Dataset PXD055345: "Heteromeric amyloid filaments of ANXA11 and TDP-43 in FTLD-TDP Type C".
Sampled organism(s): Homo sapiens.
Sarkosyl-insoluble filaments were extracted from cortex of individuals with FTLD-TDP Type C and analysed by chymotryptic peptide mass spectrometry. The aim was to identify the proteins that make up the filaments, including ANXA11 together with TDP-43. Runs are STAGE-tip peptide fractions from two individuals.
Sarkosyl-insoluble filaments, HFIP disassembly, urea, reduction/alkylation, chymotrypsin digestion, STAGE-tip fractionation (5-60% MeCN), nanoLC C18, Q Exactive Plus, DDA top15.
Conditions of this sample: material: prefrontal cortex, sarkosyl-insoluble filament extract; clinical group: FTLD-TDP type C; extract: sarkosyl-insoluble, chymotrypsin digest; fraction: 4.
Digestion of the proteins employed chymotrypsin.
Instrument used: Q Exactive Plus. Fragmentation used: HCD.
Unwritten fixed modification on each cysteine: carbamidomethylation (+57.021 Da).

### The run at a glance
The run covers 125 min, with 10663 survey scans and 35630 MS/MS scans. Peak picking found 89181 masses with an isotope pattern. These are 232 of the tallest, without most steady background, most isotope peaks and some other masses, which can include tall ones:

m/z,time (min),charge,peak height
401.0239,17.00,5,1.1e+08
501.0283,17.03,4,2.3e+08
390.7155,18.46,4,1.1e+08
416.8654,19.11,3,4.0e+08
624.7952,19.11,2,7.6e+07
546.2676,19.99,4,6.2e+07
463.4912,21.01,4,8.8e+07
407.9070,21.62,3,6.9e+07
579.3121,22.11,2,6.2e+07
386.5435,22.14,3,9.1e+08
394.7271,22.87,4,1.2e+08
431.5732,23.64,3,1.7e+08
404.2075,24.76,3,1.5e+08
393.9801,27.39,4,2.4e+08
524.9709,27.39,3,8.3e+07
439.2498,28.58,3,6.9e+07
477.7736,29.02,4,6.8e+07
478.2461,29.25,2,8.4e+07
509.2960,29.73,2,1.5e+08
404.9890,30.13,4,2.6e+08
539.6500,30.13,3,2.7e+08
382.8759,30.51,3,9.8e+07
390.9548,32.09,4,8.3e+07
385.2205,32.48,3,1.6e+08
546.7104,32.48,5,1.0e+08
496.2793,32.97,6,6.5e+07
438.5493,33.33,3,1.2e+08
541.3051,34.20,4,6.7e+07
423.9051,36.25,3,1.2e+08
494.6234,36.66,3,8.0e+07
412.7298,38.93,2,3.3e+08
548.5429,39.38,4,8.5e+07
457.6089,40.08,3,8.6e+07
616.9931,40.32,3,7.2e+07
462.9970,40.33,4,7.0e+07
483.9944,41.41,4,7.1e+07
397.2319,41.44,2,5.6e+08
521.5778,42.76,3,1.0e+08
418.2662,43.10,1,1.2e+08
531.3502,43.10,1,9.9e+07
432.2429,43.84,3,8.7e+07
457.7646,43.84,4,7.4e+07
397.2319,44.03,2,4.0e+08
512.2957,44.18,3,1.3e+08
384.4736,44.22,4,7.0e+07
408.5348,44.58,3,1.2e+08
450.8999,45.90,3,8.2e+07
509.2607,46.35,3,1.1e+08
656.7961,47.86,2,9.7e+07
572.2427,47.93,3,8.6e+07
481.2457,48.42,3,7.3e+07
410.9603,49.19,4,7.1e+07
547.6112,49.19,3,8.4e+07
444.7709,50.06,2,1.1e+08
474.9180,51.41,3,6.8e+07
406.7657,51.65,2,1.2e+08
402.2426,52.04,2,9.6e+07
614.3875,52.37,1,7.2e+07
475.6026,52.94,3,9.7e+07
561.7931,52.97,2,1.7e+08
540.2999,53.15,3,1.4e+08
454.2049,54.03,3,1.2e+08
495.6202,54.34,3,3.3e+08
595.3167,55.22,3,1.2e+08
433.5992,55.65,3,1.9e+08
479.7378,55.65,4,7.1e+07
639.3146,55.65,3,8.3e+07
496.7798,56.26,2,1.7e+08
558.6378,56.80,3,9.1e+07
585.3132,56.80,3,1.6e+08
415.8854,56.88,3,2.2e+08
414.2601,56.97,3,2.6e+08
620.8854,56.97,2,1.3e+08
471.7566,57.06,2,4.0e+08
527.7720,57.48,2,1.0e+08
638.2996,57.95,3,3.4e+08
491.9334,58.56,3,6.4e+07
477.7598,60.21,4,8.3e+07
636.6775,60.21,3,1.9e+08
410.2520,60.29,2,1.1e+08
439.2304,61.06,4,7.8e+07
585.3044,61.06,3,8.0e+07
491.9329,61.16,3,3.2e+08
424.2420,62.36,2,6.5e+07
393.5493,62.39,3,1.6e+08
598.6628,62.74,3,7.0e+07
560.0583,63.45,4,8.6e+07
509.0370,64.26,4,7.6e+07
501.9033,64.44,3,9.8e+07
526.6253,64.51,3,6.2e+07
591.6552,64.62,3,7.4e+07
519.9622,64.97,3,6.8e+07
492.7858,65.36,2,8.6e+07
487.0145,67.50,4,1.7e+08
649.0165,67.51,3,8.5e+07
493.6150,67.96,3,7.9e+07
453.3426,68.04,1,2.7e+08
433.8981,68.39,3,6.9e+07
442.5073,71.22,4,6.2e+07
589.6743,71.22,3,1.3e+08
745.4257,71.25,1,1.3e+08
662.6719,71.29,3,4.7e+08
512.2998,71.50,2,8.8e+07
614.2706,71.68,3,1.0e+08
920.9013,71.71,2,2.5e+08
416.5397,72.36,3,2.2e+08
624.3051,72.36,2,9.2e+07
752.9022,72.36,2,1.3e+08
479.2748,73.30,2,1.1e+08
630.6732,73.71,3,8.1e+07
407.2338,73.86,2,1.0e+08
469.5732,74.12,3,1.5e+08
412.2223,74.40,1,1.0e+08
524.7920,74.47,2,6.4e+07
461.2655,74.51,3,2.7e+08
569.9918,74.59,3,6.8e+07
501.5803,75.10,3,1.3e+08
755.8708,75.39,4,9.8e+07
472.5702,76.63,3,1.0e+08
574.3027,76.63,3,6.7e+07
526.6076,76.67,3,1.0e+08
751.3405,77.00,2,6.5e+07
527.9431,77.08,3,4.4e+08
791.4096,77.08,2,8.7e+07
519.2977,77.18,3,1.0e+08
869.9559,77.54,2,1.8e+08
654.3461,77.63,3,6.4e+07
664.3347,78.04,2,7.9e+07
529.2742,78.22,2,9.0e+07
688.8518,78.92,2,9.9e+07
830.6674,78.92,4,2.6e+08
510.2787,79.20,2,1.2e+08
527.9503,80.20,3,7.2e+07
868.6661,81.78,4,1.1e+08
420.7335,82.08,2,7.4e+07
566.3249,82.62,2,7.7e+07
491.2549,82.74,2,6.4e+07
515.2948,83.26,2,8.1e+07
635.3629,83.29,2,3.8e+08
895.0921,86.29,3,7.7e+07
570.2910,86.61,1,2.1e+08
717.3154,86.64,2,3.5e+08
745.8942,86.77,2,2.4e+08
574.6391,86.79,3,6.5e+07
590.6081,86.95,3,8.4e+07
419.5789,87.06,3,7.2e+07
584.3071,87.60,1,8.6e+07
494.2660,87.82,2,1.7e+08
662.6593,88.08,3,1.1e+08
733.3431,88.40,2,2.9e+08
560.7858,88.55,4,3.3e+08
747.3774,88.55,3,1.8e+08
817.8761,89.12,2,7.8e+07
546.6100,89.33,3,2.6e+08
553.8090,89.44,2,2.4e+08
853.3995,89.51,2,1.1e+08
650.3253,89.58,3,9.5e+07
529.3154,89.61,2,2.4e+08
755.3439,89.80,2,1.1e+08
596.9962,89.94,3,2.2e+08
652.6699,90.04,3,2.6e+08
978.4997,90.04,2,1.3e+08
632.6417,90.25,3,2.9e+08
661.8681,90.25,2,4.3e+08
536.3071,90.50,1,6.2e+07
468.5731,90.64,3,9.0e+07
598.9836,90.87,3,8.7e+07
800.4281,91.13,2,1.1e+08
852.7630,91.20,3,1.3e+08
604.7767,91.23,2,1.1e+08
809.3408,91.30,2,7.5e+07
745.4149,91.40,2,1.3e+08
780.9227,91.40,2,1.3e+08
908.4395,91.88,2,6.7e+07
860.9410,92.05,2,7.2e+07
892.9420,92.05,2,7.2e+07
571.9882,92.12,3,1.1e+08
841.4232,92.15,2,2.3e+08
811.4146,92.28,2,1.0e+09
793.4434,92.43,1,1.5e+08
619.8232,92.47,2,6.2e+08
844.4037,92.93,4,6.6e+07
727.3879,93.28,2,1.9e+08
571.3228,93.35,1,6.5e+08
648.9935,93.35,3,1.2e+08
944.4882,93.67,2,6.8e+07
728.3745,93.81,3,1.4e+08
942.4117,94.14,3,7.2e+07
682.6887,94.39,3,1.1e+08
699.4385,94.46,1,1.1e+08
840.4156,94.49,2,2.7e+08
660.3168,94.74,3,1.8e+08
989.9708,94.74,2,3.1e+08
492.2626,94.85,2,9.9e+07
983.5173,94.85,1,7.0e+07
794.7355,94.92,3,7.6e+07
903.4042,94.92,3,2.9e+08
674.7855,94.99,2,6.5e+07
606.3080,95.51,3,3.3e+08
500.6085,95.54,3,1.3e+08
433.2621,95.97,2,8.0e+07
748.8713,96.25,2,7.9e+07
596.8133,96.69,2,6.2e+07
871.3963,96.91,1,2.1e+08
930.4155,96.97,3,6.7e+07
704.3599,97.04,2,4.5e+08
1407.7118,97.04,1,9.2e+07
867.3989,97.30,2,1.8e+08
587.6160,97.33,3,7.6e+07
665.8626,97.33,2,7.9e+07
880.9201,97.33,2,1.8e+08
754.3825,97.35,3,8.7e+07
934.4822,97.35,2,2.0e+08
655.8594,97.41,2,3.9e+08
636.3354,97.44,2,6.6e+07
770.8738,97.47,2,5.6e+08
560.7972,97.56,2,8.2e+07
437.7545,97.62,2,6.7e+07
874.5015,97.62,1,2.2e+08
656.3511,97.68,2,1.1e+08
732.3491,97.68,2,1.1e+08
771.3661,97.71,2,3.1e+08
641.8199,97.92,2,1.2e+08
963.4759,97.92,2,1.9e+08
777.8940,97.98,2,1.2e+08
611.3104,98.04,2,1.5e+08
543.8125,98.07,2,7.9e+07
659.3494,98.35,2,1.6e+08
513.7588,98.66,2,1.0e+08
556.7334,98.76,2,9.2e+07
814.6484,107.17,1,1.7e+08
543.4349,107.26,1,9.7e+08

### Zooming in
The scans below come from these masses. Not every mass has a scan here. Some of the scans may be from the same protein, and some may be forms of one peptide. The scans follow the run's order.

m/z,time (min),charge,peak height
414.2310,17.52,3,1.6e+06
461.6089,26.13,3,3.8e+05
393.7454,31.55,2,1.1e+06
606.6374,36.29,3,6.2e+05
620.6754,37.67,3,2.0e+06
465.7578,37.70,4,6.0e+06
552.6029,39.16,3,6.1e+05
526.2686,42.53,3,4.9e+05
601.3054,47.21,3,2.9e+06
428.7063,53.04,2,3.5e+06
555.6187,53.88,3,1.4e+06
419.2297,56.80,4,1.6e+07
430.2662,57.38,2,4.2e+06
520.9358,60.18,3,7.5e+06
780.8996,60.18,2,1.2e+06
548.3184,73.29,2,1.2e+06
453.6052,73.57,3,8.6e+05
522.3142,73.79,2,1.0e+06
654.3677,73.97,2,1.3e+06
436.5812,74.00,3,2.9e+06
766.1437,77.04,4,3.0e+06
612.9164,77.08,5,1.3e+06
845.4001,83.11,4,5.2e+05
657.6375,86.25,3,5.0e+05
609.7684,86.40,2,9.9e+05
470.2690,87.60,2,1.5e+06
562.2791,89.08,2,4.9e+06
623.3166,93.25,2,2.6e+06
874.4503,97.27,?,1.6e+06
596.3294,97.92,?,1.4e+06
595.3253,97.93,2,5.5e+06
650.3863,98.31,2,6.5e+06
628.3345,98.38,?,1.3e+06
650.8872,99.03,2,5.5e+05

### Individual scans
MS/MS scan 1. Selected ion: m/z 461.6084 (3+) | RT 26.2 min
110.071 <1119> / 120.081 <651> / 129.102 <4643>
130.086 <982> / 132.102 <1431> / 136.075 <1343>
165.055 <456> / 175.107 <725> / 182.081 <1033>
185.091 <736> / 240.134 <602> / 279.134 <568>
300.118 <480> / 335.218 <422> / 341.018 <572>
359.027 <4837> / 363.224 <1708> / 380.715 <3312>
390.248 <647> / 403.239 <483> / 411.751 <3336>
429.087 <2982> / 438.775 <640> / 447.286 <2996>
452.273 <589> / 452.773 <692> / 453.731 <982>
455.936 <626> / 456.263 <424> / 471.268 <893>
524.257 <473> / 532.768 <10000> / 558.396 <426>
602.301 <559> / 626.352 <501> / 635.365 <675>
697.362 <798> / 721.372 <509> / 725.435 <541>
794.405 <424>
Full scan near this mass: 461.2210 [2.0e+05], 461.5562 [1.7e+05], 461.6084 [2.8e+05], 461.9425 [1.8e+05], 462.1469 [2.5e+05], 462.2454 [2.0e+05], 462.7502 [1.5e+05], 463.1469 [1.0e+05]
Candidates, best first:
- ASRVGPEQKVKAL [fairly high, 90%]
Protein: Vacuolar protein sorting-associated protein 16 homolog (VPS16, Q9H269)
Explained peaks:
132.102: y(1)+
471.268: b(5)+
697.362: b(7)+
455.936: p-NH3+++
558.396: y(5)+
335.218: y(6)-NH3++

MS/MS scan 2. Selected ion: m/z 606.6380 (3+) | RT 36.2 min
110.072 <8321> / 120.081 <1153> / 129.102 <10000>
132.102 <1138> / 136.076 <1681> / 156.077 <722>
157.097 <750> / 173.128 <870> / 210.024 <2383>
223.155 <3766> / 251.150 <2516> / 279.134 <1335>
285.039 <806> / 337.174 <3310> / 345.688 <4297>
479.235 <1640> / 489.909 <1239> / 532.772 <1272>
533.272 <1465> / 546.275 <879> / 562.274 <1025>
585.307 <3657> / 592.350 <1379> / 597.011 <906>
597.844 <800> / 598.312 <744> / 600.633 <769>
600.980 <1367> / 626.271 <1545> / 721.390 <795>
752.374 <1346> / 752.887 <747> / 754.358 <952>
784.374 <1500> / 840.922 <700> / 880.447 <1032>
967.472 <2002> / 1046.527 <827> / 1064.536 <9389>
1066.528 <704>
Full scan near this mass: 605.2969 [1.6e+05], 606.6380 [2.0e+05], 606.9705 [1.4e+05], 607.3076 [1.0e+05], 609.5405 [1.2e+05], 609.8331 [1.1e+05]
Candidates, best first:
- HINNM[Oxidation]KPSFTRENTL [high, 99%]
Protein: NADH-ubiquinone oxidoreductase chain 4 (MT-ND4, P03905)
Explained peaks:
1064.536: y(9)+
110.072: Imm-H
223.155: a(2)+
585.307: p-CH4SO+++
251.150: b(2)+
967.472: y(8)+
479.235: b(4)+
626.271: b(5)+
784.374: y(13)++
533.272: y(9)++ isotope
532.772: y(9)++
120.081: Imm-F
132.102: y(1)+
880.447: y(7)+
562.274: b(5)-CH4SO+
754.358: b(6)+
1046.527: y(9)-H2O+
600.633: p-H2O+++
840.922: y(14)++

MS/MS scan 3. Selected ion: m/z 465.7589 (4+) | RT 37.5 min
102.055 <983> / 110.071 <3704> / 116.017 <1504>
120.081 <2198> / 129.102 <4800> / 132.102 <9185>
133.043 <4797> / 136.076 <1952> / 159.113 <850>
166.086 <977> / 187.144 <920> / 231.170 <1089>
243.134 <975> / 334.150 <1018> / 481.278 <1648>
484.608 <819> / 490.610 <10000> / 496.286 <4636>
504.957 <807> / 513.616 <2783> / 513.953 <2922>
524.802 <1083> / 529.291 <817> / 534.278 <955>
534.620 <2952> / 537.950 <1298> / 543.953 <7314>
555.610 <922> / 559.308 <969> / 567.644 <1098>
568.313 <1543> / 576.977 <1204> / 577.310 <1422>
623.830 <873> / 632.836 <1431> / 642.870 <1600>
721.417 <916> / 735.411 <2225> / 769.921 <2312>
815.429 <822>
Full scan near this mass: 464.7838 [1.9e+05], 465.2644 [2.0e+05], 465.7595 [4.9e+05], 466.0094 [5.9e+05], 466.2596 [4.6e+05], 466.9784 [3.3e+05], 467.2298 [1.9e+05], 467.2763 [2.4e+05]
Candidates, best first:
- SRRAEEKIKSVGGACVL [fairly high, 90%]
Protein: Large ribosomal subunit protein uL15 (RPL27A, P46776)
Explained peaks:
490.610: b(14)+++
132.102: y(1)+
543.953: b(15)+++
133.043: Imm-C(cam)
735.411: b(14)++
642.870: b(11)++
577.310: b(16)+++ isotope
576.977: b(16)+++
231.170: y(2)+
102.055: Imm-E
815.429: b(15)++

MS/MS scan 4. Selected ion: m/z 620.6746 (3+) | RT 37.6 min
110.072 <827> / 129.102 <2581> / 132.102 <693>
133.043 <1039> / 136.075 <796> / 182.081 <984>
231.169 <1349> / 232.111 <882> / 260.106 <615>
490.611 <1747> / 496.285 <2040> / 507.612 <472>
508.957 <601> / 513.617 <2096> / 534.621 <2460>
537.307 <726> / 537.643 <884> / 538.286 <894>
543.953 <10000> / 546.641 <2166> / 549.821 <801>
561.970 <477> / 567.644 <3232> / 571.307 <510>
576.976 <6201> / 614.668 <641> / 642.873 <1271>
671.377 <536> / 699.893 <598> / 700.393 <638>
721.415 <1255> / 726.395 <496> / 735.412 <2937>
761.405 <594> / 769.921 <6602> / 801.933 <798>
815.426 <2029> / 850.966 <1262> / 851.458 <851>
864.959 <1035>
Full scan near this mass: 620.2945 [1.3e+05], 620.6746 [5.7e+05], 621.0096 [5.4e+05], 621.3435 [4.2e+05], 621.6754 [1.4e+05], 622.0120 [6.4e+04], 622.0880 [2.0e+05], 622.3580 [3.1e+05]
Same neutral mass as scan 3, at another charge and at about the same time. Recurring here: scan 3's b(11)++, b(14)++, b(15)++, y(1)+ and y(2)+.
Candidates, best first:
- SRRAEEKIKSVGGACVL [fairly high, 90%]
Protein: Large ribosomal subunit protein uL15 (RPL27A, P46776)
Explained peaks:
735.412: b(14)++
815.426: b(15)++
231.169: y(2)+
642.873: b(11)++
133.043: Imm-C(cam)
864.959: b(16)++
549.821: b(9)++
132.102: y(1)+
614.668: p-H2O+++
700.393: b(13)++ isotope
699.893: b(13)++
671.377: b(12)++

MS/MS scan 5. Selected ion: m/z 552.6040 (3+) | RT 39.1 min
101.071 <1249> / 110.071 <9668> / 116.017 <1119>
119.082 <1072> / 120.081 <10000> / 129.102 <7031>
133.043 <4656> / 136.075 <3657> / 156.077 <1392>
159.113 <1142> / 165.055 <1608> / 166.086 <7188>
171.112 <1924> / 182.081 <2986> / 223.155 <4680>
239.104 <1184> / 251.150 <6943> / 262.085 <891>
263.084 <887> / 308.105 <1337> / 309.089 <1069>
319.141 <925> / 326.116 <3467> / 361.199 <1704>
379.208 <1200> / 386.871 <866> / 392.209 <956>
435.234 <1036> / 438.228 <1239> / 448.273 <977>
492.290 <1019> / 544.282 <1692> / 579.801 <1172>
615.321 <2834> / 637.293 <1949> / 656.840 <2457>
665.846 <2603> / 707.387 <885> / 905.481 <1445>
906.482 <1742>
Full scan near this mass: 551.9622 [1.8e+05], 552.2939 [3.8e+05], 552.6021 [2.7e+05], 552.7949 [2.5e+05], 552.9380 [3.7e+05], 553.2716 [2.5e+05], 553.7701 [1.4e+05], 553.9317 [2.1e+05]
Candidates, best first:
- HLQLQSKHDAATCF [high, 99%]
Protein: Alpha-soluble NSF attachment protein (NAPA, P54920)
Explained peaks:
120.081: Imm-F
110.071: Imm-H
166.086: y(1)+
251.150: b(2)+
223.155: a(2)+
133.043: Imm-C(cam)
326.116: y(2)+
615.321: b(11)++
665.846: b(12)++
656.840: b(12)-H2O++
361.199: b(3)-H2O+
544.282: b(9)++
308.105: y(2)-H2O+
101.071: Imm-Q
379.208: b(3)+
579.801: b(10)++
492.290: b(4)+
262.085: internal TC
707.387: b(6)+

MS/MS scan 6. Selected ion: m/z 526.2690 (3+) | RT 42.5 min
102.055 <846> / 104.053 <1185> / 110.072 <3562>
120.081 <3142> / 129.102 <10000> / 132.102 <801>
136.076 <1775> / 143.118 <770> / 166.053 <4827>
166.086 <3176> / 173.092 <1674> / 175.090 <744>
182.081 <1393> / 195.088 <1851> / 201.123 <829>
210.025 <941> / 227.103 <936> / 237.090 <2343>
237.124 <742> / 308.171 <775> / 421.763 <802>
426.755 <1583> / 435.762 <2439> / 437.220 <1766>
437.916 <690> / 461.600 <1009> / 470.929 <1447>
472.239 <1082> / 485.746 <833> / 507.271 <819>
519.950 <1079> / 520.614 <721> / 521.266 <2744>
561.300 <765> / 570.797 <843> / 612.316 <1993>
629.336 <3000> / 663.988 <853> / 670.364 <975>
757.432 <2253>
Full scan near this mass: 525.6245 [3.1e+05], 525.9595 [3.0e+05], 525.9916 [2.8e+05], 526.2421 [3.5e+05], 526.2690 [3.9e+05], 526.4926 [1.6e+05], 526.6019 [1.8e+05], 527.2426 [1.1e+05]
Candidates, best first:
- GHISGGHINPAVTVAM[Oxidation] [high, 99%]
Protein: Aquaporin-4 (AQP4, P55087)
Explained peaks:
166.053: y(1)+
110.072: Imm-H
521.266: b(11)++
237.090: y(2)+
612.316: b(13)-H2O++
195.088: b(2)+
437.220: b(9)++
173.092: y(2)-CH4SO+
104.053: Imm-M
102.055: y(1)-CH4SO+
570.797: b(12)++
485.746: b(10)++
308.171: b(3)+

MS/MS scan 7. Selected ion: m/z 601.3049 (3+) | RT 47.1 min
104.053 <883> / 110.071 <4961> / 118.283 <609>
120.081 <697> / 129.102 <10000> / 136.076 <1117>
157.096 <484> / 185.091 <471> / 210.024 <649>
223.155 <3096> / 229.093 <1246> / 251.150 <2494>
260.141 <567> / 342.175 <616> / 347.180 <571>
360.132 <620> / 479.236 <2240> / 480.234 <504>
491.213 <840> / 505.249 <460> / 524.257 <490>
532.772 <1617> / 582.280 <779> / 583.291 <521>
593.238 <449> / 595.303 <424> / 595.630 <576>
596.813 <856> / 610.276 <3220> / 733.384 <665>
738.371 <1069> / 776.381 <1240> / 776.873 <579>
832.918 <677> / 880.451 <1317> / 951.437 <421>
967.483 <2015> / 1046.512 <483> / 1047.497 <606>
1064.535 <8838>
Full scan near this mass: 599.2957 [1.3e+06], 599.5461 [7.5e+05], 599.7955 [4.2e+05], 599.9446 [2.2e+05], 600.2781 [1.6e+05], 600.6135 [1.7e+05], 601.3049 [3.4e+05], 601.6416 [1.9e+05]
Relative to scan 2, the neutral mass is about 16.00 Da lighter. Recurring here: that scan's b(2)+, b(4)+, y(7)+, y(8)+, y(9)+ and y(9)++. Shifted by that mass, divided by the ion's charge: that scan's b(5)+ to 610.276, b(6)+ to 738.371, y(13)++ to 776.381, y(14)++ to 832.918.
Candidates, best first:
- HINNMKPSFTRENTL [high, 99%]
Protein: NADH-ubiquinone oxidoreductase chain 4 (MT-ND4, P03905)
Explained peaks:
1064.535: y(9)+
110.071: Imm-H
610.276: b(5)+
223.155: a(2)+
251.150: b(2)+
479.236: b(4)+
967.483: y(8)+
532.772: y(9)++
880.451: y(7)+
229.093: internal NN
776.381: y(13)++
738.371: b(6)+
104.053: Imm-M
596.813: y(10)++
582.280: a(5)+
120.081: Imm-F
832.918: y(14)++
733.384: y(6)+
360.132: internal NNM
342.175: internal INN
776.873: b(13)-NH3++
595.630: p-NH3+++
347.180: b(3)-H2O+
260.141: internal MK
524.257: y(9)-NH3++
157.096: internal PS-CO
185.091: internal PS
595.303: p-H2O+++

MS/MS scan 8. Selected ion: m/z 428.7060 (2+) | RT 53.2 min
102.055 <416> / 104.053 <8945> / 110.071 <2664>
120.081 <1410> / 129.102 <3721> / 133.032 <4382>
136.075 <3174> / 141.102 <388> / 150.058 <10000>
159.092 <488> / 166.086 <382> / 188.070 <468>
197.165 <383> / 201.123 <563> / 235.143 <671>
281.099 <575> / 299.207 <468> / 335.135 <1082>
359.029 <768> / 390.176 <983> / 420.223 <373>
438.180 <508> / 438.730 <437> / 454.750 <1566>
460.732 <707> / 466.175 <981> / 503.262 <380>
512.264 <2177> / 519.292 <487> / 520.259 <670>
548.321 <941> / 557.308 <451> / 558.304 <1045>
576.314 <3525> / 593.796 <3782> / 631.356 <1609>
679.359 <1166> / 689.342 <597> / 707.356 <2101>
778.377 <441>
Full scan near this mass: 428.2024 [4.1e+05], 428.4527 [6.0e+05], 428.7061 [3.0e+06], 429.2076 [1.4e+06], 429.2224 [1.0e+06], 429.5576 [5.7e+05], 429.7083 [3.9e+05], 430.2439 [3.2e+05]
Candidates, best first:
- KLGGYGMM [high, 99%]
Protein: NADH-ubiquinone oxidoreductase chain 4 (MT-ND4, P03905)
Explained peaks:
150.058: y(1)+
104.053: Imm-M
576.314: b(6)+
136.075: Imm-Y
707.356: b(7)+
679.359: a(7)+
335.135: internal GGYG
558.304: b(6)-H2O+
548.321: a(6)+
689.342: b(7)-H2O+
281.099: y(2)+
519.292: b(5)+
299.207: b(3)+

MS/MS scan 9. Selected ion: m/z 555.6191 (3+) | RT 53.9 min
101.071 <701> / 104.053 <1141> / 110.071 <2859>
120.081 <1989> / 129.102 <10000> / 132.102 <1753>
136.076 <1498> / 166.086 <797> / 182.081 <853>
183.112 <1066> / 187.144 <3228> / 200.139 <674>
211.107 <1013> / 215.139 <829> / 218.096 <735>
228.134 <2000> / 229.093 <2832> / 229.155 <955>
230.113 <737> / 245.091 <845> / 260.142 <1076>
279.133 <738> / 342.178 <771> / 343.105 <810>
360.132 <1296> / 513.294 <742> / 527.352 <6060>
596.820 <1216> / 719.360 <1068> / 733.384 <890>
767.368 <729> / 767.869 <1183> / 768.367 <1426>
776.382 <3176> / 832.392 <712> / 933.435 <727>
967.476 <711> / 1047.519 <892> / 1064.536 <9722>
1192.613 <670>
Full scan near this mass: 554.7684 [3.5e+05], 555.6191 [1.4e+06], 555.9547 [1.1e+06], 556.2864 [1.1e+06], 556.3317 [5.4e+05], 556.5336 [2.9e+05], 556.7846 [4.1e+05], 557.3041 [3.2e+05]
Compared with scan 7, the neutral mass is about 137.06 Da lighter. Shared peaks include that scan's y(6)+, y(8)+, y(9)+, y(10)++ and y(13)++. Shifted by that mass: scan 7's b(4)+ to 342.178 (b(3)+ here).
Candidates, best first:
- INNMKPSFTRENTL [high, 99%]
Protein: NADH-ubiquinone oxidoreductase chain 4 (MT-ND4, P03905)
Explained peaks:
1064.536: y(9)+
776.382: y(13)++
229.093: internal NN
228.134: b(2)+
120.081: Imm-F
132.102: y(1)+
768.367: b(7)-NH3+
360.132: internal NNM
596.820: y(10)++
767.869: y(13)-NH3++
104.053: Imm-M
260.142: internal MK
719.360: y(12)++
211.107: b(2)-NH3+
1047.519: y(9)-NH3+
733.384: y(6)+
215.139: y(2)-H2O+
342.178: b(3)+
767.368: b(13)++
967.476: y(8)+
200.139: a(2)+

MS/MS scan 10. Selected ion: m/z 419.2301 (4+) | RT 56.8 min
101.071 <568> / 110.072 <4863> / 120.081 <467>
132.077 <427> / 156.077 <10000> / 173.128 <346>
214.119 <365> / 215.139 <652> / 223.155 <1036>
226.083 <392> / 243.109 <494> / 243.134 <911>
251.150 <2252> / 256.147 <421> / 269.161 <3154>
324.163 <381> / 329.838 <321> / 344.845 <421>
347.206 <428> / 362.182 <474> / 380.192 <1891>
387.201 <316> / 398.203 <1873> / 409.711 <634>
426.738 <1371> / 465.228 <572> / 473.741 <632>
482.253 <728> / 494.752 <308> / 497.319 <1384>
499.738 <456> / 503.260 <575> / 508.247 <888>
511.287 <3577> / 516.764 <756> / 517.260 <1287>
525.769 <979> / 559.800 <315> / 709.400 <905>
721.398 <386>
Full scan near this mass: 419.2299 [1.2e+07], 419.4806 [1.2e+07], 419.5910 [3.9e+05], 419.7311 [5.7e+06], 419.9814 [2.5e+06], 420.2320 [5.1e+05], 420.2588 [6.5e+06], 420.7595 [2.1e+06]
Candidates, best first: no reliable match

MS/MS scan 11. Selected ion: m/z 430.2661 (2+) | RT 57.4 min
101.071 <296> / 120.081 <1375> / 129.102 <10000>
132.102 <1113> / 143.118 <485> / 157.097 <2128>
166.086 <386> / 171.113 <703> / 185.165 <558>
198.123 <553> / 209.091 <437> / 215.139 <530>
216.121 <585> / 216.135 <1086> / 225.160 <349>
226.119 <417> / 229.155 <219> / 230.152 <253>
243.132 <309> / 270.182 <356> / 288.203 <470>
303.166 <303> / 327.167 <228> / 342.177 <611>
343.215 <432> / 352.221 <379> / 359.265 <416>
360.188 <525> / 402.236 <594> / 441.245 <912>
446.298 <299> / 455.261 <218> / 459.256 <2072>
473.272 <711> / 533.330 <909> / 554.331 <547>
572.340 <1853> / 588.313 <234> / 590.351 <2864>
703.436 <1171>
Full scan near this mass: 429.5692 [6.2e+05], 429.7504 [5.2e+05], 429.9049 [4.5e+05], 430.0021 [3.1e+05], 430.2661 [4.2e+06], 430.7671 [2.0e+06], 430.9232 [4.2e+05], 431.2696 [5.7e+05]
Candidates, best first:
- GVLGSSKVL [high, 99%]
Protein: 1-acyl-sn-glycerol-3-phosphate acyltransferase gamma (AGPAT3, Q9NRZ7)
Explained peaks:
129.102: a(2)+
590.351: y(6)+
157.097: b(2)+
572.340: y(6)-H2O+
703.436: y(7)+
132.102: y(1)+
216.135: internal SK
533.330: y(5)+
171.113: internal LG
402.236: internal SSKV
198.123: internal SK-H2O
215.139: y(4)-NH3++
360.188: internal GSSK
143.118: internal LG-CO
343.215: y(7)-H2O++
359.265: y(3)+
352.221: y(7)++
270.182: b(3)+
303.166: internal SSK
446.298: y(4)+

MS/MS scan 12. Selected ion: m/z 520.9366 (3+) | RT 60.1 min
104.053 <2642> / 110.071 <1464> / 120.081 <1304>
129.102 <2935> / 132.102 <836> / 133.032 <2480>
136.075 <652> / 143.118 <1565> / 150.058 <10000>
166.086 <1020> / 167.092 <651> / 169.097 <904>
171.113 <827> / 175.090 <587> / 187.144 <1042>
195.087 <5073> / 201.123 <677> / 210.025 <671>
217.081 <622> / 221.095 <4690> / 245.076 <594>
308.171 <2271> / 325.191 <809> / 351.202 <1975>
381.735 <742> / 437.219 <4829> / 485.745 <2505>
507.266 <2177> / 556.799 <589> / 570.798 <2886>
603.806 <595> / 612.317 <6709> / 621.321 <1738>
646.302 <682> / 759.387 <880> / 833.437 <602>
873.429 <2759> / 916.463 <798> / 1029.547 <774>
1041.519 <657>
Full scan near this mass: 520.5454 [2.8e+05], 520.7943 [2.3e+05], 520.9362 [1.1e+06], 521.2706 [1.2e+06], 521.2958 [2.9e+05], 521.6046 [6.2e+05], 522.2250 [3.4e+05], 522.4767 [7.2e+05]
Against scan 6, this peptide measures about 16.00 Da lighter. Recurring here: that scan's b(2)+, b(3)+, b(9)++, b(10)++ and b(12)++. Moved by the same mass: that scan's y(1)+ to 150.058, y(2)+ to 221.095.
Candidates, best first:
- GHISGGHINPAVTVAM [high, 99%]
Protein: Aquaporin-4 (AQP4, P55087)
Explained peaks:
150.058: y(1)+
612.317: b(13)-H2O++
195.087: b(2)+
437.219: b(9)++
221.095: y(2)+
570.798: b(12)++
873.429: b(9)+
104.053: Imm-M
485.745: b(10)++
308.171: b(3)+
621.321: b(13)++
143.118: internal AV-CO
110.071: Imm-H
169.097: internal PA
759.387: b(8)+
171.113: internal AV
646.302: b(7)+
201.123: internal IS
1041.519: b(11)+
167.092: a(2)+

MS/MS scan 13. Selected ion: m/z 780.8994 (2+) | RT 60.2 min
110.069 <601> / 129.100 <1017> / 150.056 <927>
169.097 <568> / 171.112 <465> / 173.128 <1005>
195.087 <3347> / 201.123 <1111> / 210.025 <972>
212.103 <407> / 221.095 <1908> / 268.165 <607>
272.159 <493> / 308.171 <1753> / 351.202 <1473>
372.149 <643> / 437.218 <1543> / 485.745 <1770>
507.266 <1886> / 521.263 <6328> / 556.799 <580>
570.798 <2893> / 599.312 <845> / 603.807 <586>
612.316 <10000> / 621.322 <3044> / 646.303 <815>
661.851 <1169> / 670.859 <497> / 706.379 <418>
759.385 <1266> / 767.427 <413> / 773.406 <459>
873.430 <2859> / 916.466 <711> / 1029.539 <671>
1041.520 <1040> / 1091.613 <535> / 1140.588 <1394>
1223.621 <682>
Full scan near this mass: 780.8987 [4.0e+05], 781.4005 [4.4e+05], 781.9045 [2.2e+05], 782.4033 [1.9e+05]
The same neutral mass as scan 12, at another charge and at about the same time. Recurring here: that scan's b(9)+, b(9)++, b(10)++, b(11)+, b(12)++, b(13)++, y(1)+ and y(2)+.
Candidates, best first:
- GHISGGHINPAVTVAM [high, 99%]
Protein: Aquaporin-4 (AQP4, P55087)
Explained peaks:
612.316: b(13)-H2O++
521.263: b(11)++
195.087: b(2)+
621.322: b(13)++
570.798: b(12)++
873.430: b(9)+
221.095: y(2)+
485.745: b(10)++
308.171: b(3)+
437.218: b(9)++
1140.588: b(12)+
759.385: b(8)+
661.851: b(14)-H2O++
201.123: internal IS
1041.520: b(11)+
173.128: internal IS-CO
150.056: y(1)+
646.303: b(7)+
1223.621: b(13)-H2O+
268.165: internal PAV
110.069: Imm-H
169.097: internal PA
670.859: b(14)++
272.159: internal AVT
171.112: internal AV
706.379: b(15)++
212.103: internal NP

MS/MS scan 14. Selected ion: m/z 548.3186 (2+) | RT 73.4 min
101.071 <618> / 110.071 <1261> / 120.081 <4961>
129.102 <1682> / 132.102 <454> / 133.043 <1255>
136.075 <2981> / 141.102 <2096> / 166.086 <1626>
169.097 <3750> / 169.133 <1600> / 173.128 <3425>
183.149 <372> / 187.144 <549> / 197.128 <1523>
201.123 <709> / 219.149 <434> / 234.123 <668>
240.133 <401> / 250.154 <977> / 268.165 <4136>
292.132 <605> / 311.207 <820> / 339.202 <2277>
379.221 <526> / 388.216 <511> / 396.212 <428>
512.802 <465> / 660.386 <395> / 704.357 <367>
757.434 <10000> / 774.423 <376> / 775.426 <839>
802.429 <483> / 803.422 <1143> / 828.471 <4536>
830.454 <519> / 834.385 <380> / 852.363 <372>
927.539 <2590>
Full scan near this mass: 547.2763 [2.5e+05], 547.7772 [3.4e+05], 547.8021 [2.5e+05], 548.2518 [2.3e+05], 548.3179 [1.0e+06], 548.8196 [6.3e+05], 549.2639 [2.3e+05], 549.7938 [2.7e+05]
Candidates, best first:
- APVAPLPRGAF [high, 99%]
Protein: Kelch repeat and BTB domain-containing protein 11 (KBTBD11, O94819)
Explained peaks:
757.434: y(7)+
120.081: Imm-F
828.471: y(8)+
268.165: b(3)+
169.097: b(2)+
927.539: y(9)+
339.202: b(4)+
141.102: a(2)+
166.086: y(1)+
169.133: internal PV-CO
197.128: internal PV
250.154: b(3)-H2O+
311.207: a(4)+
379.221: y(7)++
512.802: y(10)++
660.386: y(6)+

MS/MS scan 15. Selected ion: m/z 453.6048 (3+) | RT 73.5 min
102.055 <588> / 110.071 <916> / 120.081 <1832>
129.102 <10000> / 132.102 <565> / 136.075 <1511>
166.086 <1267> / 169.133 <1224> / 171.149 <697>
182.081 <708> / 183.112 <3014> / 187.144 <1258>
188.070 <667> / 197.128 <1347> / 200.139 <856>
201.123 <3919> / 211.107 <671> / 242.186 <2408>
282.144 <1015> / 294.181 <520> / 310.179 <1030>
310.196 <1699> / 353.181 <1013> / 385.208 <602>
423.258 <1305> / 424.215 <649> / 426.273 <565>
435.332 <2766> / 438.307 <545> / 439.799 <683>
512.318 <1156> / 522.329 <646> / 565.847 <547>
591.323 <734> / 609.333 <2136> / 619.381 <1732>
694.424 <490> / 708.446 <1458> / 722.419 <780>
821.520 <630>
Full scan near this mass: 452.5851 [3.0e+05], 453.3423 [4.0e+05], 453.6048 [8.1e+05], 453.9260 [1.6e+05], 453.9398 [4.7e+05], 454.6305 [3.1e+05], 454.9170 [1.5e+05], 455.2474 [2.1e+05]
Candidates, best first:
- EVAAAKGLPVLKY [high, 99%]
Protein: 1-acyl-sn-glycerol-3-phosphate acyltransferase gamma (AGPAT3, Q9NRZ7)
Explained peaks:
201.123: a(2)+
609.333: b(7)-H2O+
619.381: y(5)+
310.196: y(5)++
136.075: Imm-Y
423.258: y(3)+
310.179: y(2)+
282.144: b(3)-H2O+
353.181: b(4)-H2O+
722.419: b(8)-H2O+
182.081: y(1)+
211.107: b(2)-H2O+
424.215: b(5)-H2O+
522.329: y(4)+
102.055: a(1)+
565.847: y(11)++
438.307: internal PVLK

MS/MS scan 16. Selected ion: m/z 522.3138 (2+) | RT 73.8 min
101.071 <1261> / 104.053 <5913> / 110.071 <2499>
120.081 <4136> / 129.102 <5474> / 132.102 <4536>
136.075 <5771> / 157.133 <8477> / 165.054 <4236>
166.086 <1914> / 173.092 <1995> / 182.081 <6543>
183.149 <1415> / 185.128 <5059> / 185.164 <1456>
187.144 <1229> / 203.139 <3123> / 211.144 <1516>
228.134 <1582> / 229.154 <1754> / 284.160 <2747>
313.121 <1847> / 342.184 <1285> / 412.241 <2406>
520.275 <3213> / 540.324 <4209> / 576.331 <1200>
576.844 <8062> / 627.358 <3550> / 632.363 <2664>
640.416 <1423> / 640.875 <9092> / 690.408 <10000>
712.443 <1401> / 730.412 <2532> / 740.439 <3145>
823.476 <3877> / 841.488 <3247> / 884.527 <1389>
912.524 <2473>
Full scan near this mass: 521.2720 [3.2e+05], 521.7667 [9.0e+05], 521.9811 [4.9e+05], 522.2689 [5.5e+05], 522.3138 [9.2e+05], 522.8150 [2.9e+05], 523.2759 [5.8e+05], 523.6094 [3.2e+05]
Candidates, best first:
- RVQGVSLTAL [high, 99%]
Protein: Kelch repeat and BTB domain-containing protein 11 (KBTBD11, O94819)
Explained peaks:
185.128: y(2)-H2O+
132.102: y(1)+
540.324: b(5)+
823.476: b(8)-H2O+
627.358: b(6)+
841.488: b(8)+
740.439: b(7)+
203.139: y(2)+
912.524: b(9)+
412.241: b(8)-H2O++
712.443: a(7)+
884.527: a(9)+
101.071: Imm-Q

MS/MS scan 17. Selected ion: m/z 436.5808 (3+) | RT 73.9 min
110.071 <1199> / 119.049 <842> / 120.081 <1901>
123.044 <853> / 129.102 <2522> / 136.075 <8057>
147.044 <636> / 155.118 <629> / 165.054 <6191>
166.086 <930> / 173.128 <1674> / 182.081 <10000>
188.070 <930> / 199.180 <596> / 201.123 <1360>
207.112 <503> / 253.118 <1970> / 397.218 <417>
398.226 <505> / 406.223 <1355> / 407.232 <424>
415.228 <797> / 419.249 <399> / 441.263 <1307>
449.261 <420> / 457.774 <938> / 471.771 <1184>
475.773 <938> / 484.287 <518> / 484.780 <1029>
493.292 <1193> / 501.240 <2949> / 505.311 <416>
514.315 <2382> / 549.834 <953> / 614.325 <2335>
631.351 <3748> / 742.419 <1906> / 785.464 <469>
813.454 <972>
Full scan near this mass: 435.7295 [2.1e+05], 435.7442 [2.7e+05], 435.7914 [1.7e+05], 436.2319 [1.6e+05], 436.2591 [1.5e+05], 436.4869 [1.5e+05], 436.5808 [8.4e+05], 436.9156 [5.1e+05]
Candidates, best first:
- RQTDLKSLIAY [high, 99%]
Protein: NADH-ubiquinone oxidoreductase chain 4 (MT-ND4, P03905)
Explained peaks:
182.081: y(1)+
136.075: Imm-Y
501.240: b(4)+
614.325: b(5)+
253.118: y(2)+
742.419: b(6)+
173.128: internal SL-CO
201.123: internal SL
406.223: b(7)-H2O++
471.771: b(8)++
415.228: b(7)++

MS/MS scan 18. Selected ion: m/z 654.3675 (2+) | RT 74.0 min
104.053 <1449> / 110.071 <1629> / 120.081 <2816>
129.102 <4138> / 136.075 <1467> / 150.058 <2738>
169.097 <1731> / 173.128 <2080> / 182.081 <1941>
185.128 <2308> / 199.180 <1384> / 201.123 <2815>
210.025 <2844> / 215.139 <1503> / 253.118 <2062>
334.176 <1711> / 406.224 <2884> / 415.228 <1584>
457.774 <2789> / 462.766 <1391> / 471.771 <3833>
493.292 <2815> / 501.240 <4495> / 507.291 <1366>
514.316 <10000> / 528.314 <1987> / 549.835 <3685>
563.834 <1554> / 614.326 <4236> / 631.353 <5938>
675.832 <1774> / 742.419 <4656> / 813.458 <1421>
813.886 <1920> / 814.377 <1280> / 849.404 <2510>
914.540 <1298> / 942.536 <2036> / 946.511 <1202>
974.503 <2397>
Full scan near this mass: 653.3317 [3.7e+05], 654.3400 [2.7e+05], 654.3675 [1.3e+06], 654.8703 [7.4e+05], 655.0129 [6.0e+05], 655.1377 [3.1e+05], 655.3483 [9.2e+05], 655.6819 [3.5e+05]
The same neutral mass as scan 17, at another charge and at about the same time. Recurring here: that scan's b(4)+, b(5)+, b(6)+, b(7)++, b(8)++, y(1)+ and y(2)+.
Candidates, best first:
- RQTDLKSLIAY [high, 99%]
Protein: NADH-ubiquinone oxidoreductase chain 4 (MT-ND4, P03905)
Explained peaks:
742.419: b(6)+
501.240: b(4)+
614.326: b(5)+
471.771: b(8)++
406.224: b(7)-H2O++
253.118: y(2)+
942.536: b(8)+
528.314: b(9)++
182.081: y(1)+
415.228: b(7)++
563.834: b(10)++
136.075: Imm-Y
462.766: b(8)-H2O++
914.540: a(8)+

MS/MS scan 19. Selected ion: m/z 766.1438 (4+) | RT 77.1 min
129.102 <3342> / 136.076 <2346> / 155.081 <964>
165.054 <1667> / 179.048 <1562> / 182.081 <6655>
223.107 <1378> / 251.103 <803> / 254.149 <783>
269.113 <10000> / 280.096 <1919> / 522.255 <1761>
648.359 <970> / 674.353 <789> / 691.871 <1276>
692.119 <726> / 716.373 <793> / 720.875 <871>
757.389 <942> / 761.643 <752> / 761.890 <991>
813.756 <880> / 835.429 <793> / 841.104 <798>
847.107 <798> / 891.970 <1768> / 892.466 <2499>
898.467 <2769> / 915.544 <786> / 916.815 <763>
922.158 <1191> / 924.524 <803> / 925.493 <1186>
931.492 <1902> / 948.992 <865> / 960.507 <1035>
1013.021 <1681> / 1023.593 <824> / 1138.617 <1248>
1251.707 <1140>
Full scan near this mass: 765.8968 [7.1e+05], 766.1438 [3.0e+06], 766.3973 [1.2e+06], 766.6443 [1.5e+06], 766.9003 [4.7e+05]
Candidates, best first:
- KVQQKDVSDEDVARAINQKLGDTPGVSY isolated at M+1 [fairly high, 90%]
Protein: Vacuolar protein sorting-associated protein 16 homolog (VPS16, Q9H269)
Explained peaks:
269.113: y(2)+
182.081: y(1)+
898.467: b(25)+++
892.466: b(16)++ isotope
136.076: Imm-Y
931.492: b(26)+++
891.970: b(16)++
522.255: y(5)+
1013.021: b(18)++
960.507: b(27)+++
761.890: p-NH3++++ isotope
155.081: internal PG
948.992: b(17)++
251.103: y(2)-H2O+
847.107: b(23)+++
835.429: b(15)++
254.149: internal PGV
761.643: p-NH3++++

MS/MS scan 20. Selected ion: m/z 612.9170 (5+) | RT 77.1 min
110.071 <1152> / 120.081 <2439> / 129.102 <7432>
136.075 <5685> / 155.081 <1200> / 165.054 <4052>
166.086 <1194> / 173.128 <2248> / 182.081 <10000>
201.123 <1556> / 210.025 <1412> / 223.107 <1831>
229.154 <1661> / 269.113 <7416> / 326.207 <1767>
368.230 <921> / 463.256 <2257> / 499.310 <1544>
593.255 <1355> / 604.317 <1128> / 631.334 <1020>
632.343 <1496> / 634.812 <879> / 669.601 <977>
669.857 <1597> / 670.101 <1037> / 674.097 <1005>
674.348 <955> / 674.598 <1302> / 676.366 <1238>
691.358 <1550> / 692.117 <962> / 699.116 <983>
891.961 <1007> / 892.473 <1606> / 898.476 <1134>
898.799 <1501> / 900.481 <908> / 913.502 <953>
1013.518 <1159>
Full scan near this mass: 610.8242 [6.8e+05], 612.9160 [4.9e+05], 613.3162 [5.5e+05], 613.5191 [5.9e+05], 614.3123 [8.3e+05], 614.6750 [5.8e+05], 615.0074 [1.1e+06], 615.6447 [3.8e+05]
Candidates, best first:
- KVQQKDVSDEDVARAINQKLGDTPGVSY [low, 60%]
- something unlisted [low, 40%]
Protein: Vacuolar protein sorting-associated protein 16 homolog (VPS16, Q9H269), if the peptide is right
Explained peaks:
182.081: y(1)+
269.113: y(2)+
136.075: Imm-Y
898.476: b(25)+++
891.961: b(16)++
913.502: b(8)+

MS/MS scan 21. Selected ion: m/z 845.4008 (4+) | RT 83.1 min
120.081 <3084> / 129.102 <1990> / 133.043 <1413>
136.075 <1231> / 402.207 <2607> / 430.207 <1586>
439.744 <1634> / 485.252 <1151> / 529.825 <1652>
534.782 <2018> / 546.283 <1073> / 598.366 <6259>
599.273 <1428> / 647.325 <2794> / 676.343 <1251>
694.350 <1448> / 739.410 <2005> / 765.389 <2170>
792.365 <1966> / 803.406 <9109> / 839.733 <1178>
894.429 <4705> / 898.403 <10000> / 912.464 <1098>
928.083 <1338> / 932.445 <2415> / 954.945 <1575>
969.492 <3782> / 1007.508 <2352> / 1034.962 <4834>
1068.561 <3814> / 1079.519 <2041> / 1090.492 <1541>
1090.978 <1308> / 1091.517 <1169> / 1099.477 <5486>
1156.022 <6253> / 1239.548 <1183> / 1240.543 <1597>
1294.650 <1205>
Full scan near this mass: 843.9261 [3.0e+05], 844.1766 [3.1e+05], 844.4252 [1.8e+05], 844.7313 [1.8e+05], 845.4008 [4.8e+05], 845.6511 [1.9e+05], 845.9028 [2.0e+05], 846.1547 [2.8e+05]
Candidates, best first:
- RVVATAPGCGVIECIPDCTSRDQLGRQTDF [fairly high, 90%]
Protein: Phosphatidylinositol 4-kinase alpha (PI4KA, P42356) (or a close relative)
Explained peaks:
898.403: y(15)++
598.366: b(6)+
1156.022: y(19)++
1099.477: y(18)++
1034.962: y(17)++
1068.561: b(11)+
969.492: b(10)+
120.081: b(2)-NH3++
1079.519: y(9)+
534.782: b(11)++
792.365: y(13)++
954.945: y(16)++
599.273: y(15)+++
133.043: Imm-C(cam)
1090.978: y(18)-NH3++
485.252: b(10)++
912.464: b(9)+

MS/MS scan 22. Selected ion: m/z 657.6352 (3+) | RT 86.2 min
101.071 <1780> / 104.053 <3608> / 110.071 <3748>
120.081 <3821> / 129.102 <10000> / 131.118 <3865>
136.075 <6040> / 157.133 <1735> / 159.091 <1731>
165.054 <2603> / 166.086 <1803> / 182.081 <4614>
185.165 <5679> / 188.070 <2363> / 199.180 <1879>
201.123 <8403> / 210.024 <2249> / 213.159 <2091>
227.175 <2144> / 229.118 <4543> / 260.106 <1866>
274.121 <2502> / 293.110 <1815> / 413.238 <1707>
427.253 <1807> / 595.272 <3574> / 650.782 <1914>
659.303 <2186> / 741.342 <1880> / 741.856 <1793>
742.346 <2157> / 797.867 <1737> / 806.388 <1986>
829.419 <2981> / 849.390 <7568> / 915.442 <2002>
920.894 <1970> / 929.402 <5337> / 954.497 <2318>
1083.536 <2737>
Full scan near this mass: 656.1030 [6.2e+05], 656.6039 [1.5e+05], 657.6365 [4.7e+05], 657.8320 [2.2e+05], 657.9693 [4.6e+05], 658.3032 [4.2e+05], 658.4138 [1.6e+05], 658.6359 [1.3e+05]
Candidates, best first:
- ICSESSSHEDYIRQFL [fairly high, 90%]
Protein: Biliverdin reductase A (BLVRA, P53004)
Explained peaks:
849.390: y(14)++
136.075: Imm-Y
929.402: y(15)++
120.081: Imm-F
110.071: Imm-H
1083.536: y(8)+
274.121: b(2)+
954.497: y(7)+
920.894: y(15)-NH3++
741.342: y(12)++
101.071: Imm-Q

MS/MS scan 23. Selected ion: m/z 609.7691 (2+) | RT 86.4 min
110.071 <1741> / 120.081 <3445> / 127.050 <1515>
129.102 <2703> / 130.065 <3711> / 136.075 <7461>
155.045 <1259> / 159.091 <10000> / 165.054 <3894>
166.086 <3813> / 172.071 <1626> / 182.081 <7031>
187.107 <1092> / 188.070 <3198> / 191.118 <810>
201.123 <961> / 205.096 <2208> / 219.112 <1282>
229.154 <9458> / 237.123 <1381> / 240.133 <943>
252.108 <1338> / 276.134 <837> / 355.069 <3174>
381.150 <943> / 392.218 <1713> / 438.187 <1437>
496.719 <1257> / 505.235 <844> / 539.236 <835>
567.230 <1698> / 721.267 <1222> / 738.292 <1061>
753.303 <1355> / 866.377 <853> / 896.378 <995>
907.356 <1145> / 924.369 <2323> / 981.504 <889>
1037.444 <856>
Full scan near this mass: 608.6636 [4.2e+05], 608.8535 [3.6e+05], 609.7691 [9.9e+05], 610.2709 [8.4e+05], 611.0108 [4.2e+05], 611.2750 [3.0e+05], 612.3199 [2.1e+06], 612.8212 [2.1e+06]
Candidates, best first:
- GNWENHWIY [high, 99%]
Protein: Aquaporin-4 (AQP4, P55087)
Explained peaks:
159.091: Imm-W
136.075: Imm-Y
182.081: y(1)+
924.369: b(7)+
110.071: Imm-H
567.230: internal WENH
172.071: b(2)+
438.187: internal NHW
155.045: b(2)-NH3+
721.267: b(6)-NH3+
907.356: b(7)-NH3+
738.292: b(6)+
896.378: a(7)+
381.150: internal ENH
1037.444: b(8)+

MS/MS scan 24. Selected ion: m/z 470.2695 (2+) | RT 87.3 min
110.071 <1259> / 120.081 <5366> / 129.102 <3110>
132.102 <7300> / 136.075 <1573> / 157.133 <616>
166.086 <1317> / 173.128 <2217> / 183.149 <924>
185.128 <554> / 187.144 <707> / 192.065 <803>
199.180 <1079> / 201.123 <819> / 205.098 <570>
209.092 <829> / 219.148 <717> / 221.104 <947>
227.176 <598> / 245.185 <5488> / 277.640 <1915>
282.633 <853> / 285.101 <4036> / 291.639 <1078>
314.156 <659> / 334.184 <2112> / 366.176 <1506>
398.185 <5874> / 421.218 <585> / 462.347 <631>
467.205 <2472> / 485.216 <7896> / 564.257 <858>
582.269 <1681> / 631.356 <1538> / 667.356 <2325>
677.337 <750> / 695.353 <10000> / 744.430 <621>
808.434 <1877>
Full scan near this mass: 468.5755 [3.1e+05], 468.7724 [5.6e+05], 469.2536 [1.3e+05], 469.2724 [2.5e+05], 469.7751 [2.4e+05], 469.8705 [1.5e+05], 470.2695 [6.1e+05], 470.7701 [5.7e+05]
Candidates, best first:
- M[Oxidation]HLSPILL [high, 98%]
Protein: NADH-ubiquinone oxidoreductase chain 4 (MT-ND4, P03905)
Explained peaks:
695.353: b(6)+
485.216: b(4)+
132.102: y(1)+
398.185: b(3)+
245.185: y(2)+
285.101: b(2)+
467.205: b(4)-H2O+
667.356: a(6)+
173.128: internal LS-CO
334.184: b(3)-CH4SO+
808.434: b(7)+
582.269: b(5)+
631.356: b(6)-CH4SO+
110.071: Imm-H
291.639: b(5)++
221.104: b(2)-CH4SO+
564.257: b(5)-H2O+
282.633: b(5)-H2O++
201.123: internal LS
677.337: b(6)-H2O+
227.176: y(2)-H2O+
421.218: b(4)-CH4SO+

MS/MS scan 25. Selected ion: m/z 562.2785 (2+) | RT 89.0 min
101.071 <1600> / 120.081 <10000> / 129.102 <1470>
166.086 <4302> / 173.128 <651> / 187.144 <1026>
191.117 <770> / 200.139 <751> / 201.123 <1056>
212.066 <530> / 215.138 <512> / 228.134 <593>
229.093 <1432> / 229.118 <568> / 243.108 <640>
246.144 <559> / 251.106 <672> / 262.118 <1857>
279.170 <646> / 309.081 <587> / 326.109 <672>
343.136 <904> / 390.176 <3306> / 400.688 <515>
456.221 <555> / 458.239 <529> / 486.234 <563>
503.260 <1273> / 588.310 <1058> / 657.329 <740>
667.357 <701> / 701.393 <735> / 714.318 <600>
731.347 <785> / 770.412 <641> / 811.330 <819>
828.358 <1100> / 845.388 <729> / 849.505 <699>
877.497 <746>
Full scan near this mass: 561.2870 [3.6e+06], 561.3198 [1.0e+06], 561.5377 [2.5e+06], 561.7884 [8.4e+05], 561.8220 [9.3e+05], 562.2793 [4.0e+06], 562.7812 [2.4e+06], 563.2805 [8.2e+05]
Candidates, best first:
- FNQINNNLF [high, 98%]
Protein: NADH-ubiquinone oxidoreductase chain 4 (MT-ND4, P03905)
Explained peaks:
120.081: Imm-F
166.086: y(1)+
390.176: b(3)+
262.118: b(2)+
101.071: Imm-Q
229.093: internal NN
503.260: b(4)+
828.358: b(7)-NH3+
343.136: internal NNN
731.347: b(6)+
200.139: internal IN-CO
845.388: b(7)+
279.170: y(2)+
243.108: internal NQ
714.318: b(6)-NH3+
228.134: internal IN
486.234: b(4)-NH3+
456.221: internal INNN

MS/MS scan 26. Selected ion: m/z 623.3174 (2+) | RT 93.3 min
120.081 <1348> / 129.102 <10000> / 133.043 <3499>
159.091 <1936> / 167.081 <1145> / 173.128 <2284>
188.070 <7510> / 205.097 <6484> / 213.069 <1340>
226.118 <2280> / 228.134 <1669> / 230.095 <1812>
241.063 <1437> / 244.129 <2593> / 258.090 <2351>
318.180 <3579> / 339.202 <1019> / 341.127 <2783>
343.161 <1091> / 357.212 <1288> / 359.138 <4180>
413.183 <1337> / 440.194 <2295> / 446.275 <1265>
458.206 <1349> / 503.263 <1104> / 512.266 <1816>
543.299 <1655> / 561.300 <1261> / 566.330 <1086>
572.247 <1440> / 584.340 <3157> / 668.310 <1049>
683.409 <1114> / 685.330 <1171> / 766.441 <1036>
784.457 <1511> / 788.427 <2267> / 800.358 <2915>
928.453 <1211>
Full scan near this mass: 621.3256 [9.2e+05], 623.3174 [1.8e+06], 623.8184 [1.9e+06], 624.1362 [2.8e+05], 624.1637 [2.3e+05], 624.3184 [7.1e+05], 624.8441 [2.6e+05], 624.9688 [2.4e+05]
Candidates, best first:
- CPTVNLDKLW [high, 99%]
Protein: Large ribosomal subunit protein uL15 (RPL27A, P46776)
Explained peaks:
205.097: y(1)+
359.138: b(3)+
318.180: y(2)+
133.043: a(1)+
800.358: b(7)+
341.127: b(3)-H2O+
244.129: internal DK
258.090: b(2)+
440.194: b(4)-H2O+
788.427: y(6)+
159.091: Imm-W
512.266: b(9)-H2O++
230.095: a(2)+
228.134: internal NL
543.299: y(9)++
572.247: b(5)+
458.206: b(4)+
357.212: internal LDK
446.275: y(3)+
561.300: y(4)+
928.453: b(8)+
685.330: b(6)+
343.161: internal NLD
668.310: b(6)-NH3+

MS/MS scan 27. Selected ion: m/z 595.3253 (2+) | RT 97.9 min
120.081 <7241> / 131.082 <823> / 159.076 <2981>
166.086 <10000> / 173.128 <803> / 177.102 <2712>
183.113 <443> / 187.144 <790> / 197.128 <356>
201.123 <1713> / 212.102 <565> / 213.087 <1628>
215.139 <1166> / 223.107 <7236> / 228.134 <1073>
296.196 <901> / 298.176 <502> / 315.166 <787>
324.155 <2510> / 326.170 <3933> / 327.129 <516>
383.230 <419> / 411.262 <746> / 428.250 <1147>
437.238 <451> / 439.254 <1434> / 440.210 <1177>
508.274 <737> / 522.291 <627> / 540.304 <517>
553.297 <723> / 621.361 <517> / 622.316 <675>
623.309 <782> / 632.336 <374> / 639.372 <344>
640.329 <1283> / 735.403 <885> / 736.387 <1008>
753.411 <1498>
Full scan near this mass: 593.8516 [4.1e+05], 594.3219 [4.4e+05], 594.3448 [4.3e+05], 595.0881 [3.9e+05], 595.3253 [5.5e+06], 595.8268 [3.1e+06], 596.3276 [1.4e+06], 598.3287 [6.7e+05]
Candidates, best first:
- LSLNPDIITGF [high, 99%]
Protein: NADH-ubiquinone oxidoreductase chain 4 (MT-ND4, P03905)
Explained peaks:
166.086: y(1)+
120.081: Imm-F
223.107: y(2)+
326.170: internal PDI
159.076: internal TG
324.155: y(3)+
201.123: b(2)+
213.087: internal PD
753.411: b(7)+
439.254: internal PDII
640.329: b(6)+
440.210: internal LNPD
215.139: internal IT
428.250: b(4)+
228.134: internal LN
736.387: b(7)-NH3+
296.196: b(3)-H2O+
735.403: b(7)-H2O+
131.082: internal TG-CO
173.128: a(2)+
187.144: internal IT-CO
315.166: internal SLN
508.274: b(5)-NH3+
622.316: b(6)-H2O+
212.102: internal NP
540.304: internal PDIIT
327.129: internal NPD
437.238: y(4)+
183.113: b(2)-H2O+
197.128: internal IT-H2O

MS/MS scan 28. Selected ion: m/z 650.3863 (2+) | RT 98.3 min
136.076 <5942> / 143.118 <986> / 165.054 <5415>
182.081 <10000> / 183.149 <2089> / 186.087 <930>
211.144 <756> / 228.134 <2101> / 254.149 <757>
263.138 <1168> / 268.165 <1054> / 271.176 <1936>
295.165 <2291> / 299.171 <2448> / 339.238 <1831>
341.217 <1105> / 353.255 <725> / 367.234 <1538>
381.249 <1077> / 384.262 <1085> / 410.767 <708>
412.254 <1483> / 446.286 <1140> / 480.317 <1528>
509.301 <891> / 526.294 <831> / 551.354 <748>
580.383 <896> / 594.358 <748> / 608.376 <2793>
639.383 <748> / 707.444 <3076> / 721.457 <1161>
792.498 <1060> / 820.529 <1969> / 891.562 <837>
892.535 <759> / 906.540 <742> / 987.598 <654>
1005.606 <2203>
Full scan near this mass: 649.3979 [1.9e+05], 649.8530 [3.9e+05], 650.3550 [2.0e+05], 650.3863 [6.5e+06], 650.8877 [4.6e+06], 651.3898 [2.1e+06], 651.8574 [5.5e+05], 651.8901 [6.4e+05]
Candidates, best first:
- VGPIIGAVLAGGLY [high, 99%]
Protein: Aquaporin-4 (AQP4, P55087)
Explained peaks:
182.081: y(1)+
136.076: Imm-Y
707.444: b(8)+
608.376: b(7)+
299.171: internal LAGG
295.165: y(2)+
1005.606: b(12)+
228.134: internal GAV
183.149: internal PI-CO
820.529: b(9)+
339.238: a(4)+
367.234: b(4)+
480.317: b(5)+
341.217: internal IGAV
381.249: internal GPII
268.165: internal GPI
186.087: internal AGG
580.383: a(7)+
891.562: b(10)+
254.149: b(3)+
211.144: internal PI
551.354: internal PIIGAV
987.598: b(12)-H2O+

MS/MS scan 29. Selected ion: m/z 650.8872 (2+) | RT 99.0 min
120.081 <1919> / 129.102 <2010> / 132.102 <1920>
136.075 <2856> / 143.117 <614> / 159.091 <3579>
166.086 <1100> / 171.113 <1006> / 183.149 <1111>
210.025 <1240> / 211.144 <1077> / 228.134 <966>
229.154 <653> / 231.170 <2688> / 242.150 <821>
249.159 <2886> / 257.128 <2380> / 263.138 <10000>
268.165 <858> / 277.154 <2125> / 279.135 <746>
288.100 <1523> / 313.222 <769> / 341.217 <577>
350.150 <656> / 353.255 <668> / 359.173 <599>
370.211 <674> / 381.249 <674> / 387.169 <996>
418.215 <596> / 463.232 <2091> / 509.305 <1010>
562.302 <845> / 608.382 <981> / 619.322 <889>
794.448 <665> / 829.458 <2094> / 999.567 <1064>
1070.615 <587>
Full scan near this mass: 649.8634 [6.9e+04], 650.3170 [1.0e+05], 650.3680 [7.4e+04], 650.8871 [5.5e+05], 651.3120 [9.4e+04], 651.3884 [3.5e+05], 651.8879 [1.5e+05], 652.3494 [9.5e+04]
Candidates, best first:
- IYWVGPIIGAVL [high, 99%]
Protein: Aquaporin-4 (AQP4, P55087)
Explained peaks:
159.091: Imm-W
249.159: a(2)+
136.075: Imm-Y
231.170: y(2)+
277.154: b(2)+
829.458: b(7)+
463.232: b(3)+
132.102: y(1)+
999.567: b(9)+
228.134: internal GAV
619.322: b(5)+
268.165: internal GPI
562.302: b(4)+
242.150: internal IGA
381.249: internal GPII
1070.615: b(10)+
341.217: y(4)-H2O+

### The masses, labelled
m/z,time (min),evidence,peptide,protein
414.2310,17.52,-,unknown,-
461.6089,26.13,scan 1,ASRVGPEQKVKAL,VPS16
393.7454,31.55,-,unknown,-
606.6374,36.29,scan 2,HINNM[Oxidation]KPSFTRENTL,MT-ND4
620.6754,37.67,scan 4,SRRAEEKIKSVGGACVL,RPL27A
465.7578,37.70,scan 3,SRRAEEKIKSVGGACVL,RPL27A
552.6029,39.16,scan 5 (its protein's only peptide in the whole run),HLQLQSKHDAATCF,NAPA (rests on one peptide)
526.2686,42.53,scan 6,GHISGGHINPAVTVAM[Oxidation],AQP4
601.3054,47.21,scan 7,HINNMKPSFTRENTL,MT-ND4
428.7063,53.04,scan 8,KLGGYGMM,MT-ND4
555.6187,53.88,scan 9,INNMKPSFTRENTL,MT-ND4
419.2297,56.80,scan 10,unknown,-
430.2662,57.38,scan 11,GVLGSSKVL,AGPAT3
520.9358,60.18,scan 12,GHISGGHINPAVTVAM,AQP4
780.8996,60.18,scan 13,GHISGGHINPAVTVAM,AQP4
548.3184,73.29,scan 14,APVAPLPRGAF,KBTBD11
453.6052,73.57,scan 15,EVAAAKGLPVLKY,AGPAT3
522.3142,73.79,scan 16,RVQGVSLTAL,KBTBD11
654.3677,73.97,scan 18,RQTDLKSLIAY,MT-ND4
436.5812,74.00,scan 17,RQTDLKSLIAY,MT-ND4
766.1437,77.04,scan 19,KVQQKDVSDEDVARAINQKLGDTPGVSY isolated at M+1,VPS16
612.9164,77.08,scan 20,KVQQKDVSDEDVARAINQKLGDTPGVSY (uncertain),"VPS16, if the peptide is right"
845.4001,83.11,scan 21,RVVATAPGCGVIECIPDCTSRDQLGRQTDF,PI4KA (or a close relative)
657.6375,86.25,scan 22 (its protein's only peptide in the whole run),ICSESSSHEDYIRQFL,BLVRA (rests on one peptide)
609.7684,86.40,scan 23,GNWENHWIY,AQP4
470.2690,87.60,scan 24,M[Oxidation]HLSPILL,MT-ND4
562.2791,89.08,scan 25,FNQINNNLF,MT-ND4
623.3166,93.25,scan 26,CPTVNLDKLW,RPL27A
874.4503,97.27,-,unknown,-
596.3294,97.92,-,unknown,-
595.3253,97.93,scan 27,LSLNPDIITGF,MT-ND4
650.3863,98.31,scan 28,VGPIIGAVLAGGLY,AQP4
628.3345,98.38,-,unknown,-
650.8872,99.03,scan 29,IYWVGPIIGAVL,AQP4

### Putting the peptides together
- Scans 1 and 19: 2 peptides of Vacuolar protein sorting-associated protein 16 homolog (VPS16, Q9H269). These scans cover residues 492-519 and 776-788 of its 839 residues. Scan 20 may belong here too.
- Scans 2, 7, 8, 9, 17, 18, 24, 25 and 27: 7 peptides of NADH-ubiquinone oxidoreductase chain 4 (MT-ND4, P03905). These scans cover residues 42-50, 237-244, 278-288, 422-436 and 439-457 of its 459 residues.
- Scans 3, 4 and 26: 2 peptides of Large ribosomal subunit protein uL15 (RPL27A, P46776). These scans cover residues 70-79 and 130-146 of its 148 residues.
- Scans 6, 12, 13, 23, 28 and 29: 4 peptides of Aquaporin-4 (AQP4, P55087). These scans cover residues 89-104 and 225-248 of its 323 residues.
- Scans 11 and 15: 2 peptides of 1-acyl-sn-glycerol-3-phosphate acyltransferase gamma (AGPAT3, Q9NRZ7). These scans cover residues 113-121 and 190-202 of its 376 residues.
- Scans 14 and 16: 2 peptides of Kelch repeat and BTB domain-containing protein 11 (KBTBD11, O94819). These scans cover residues 175-184 and 436-446 of its 623 residues.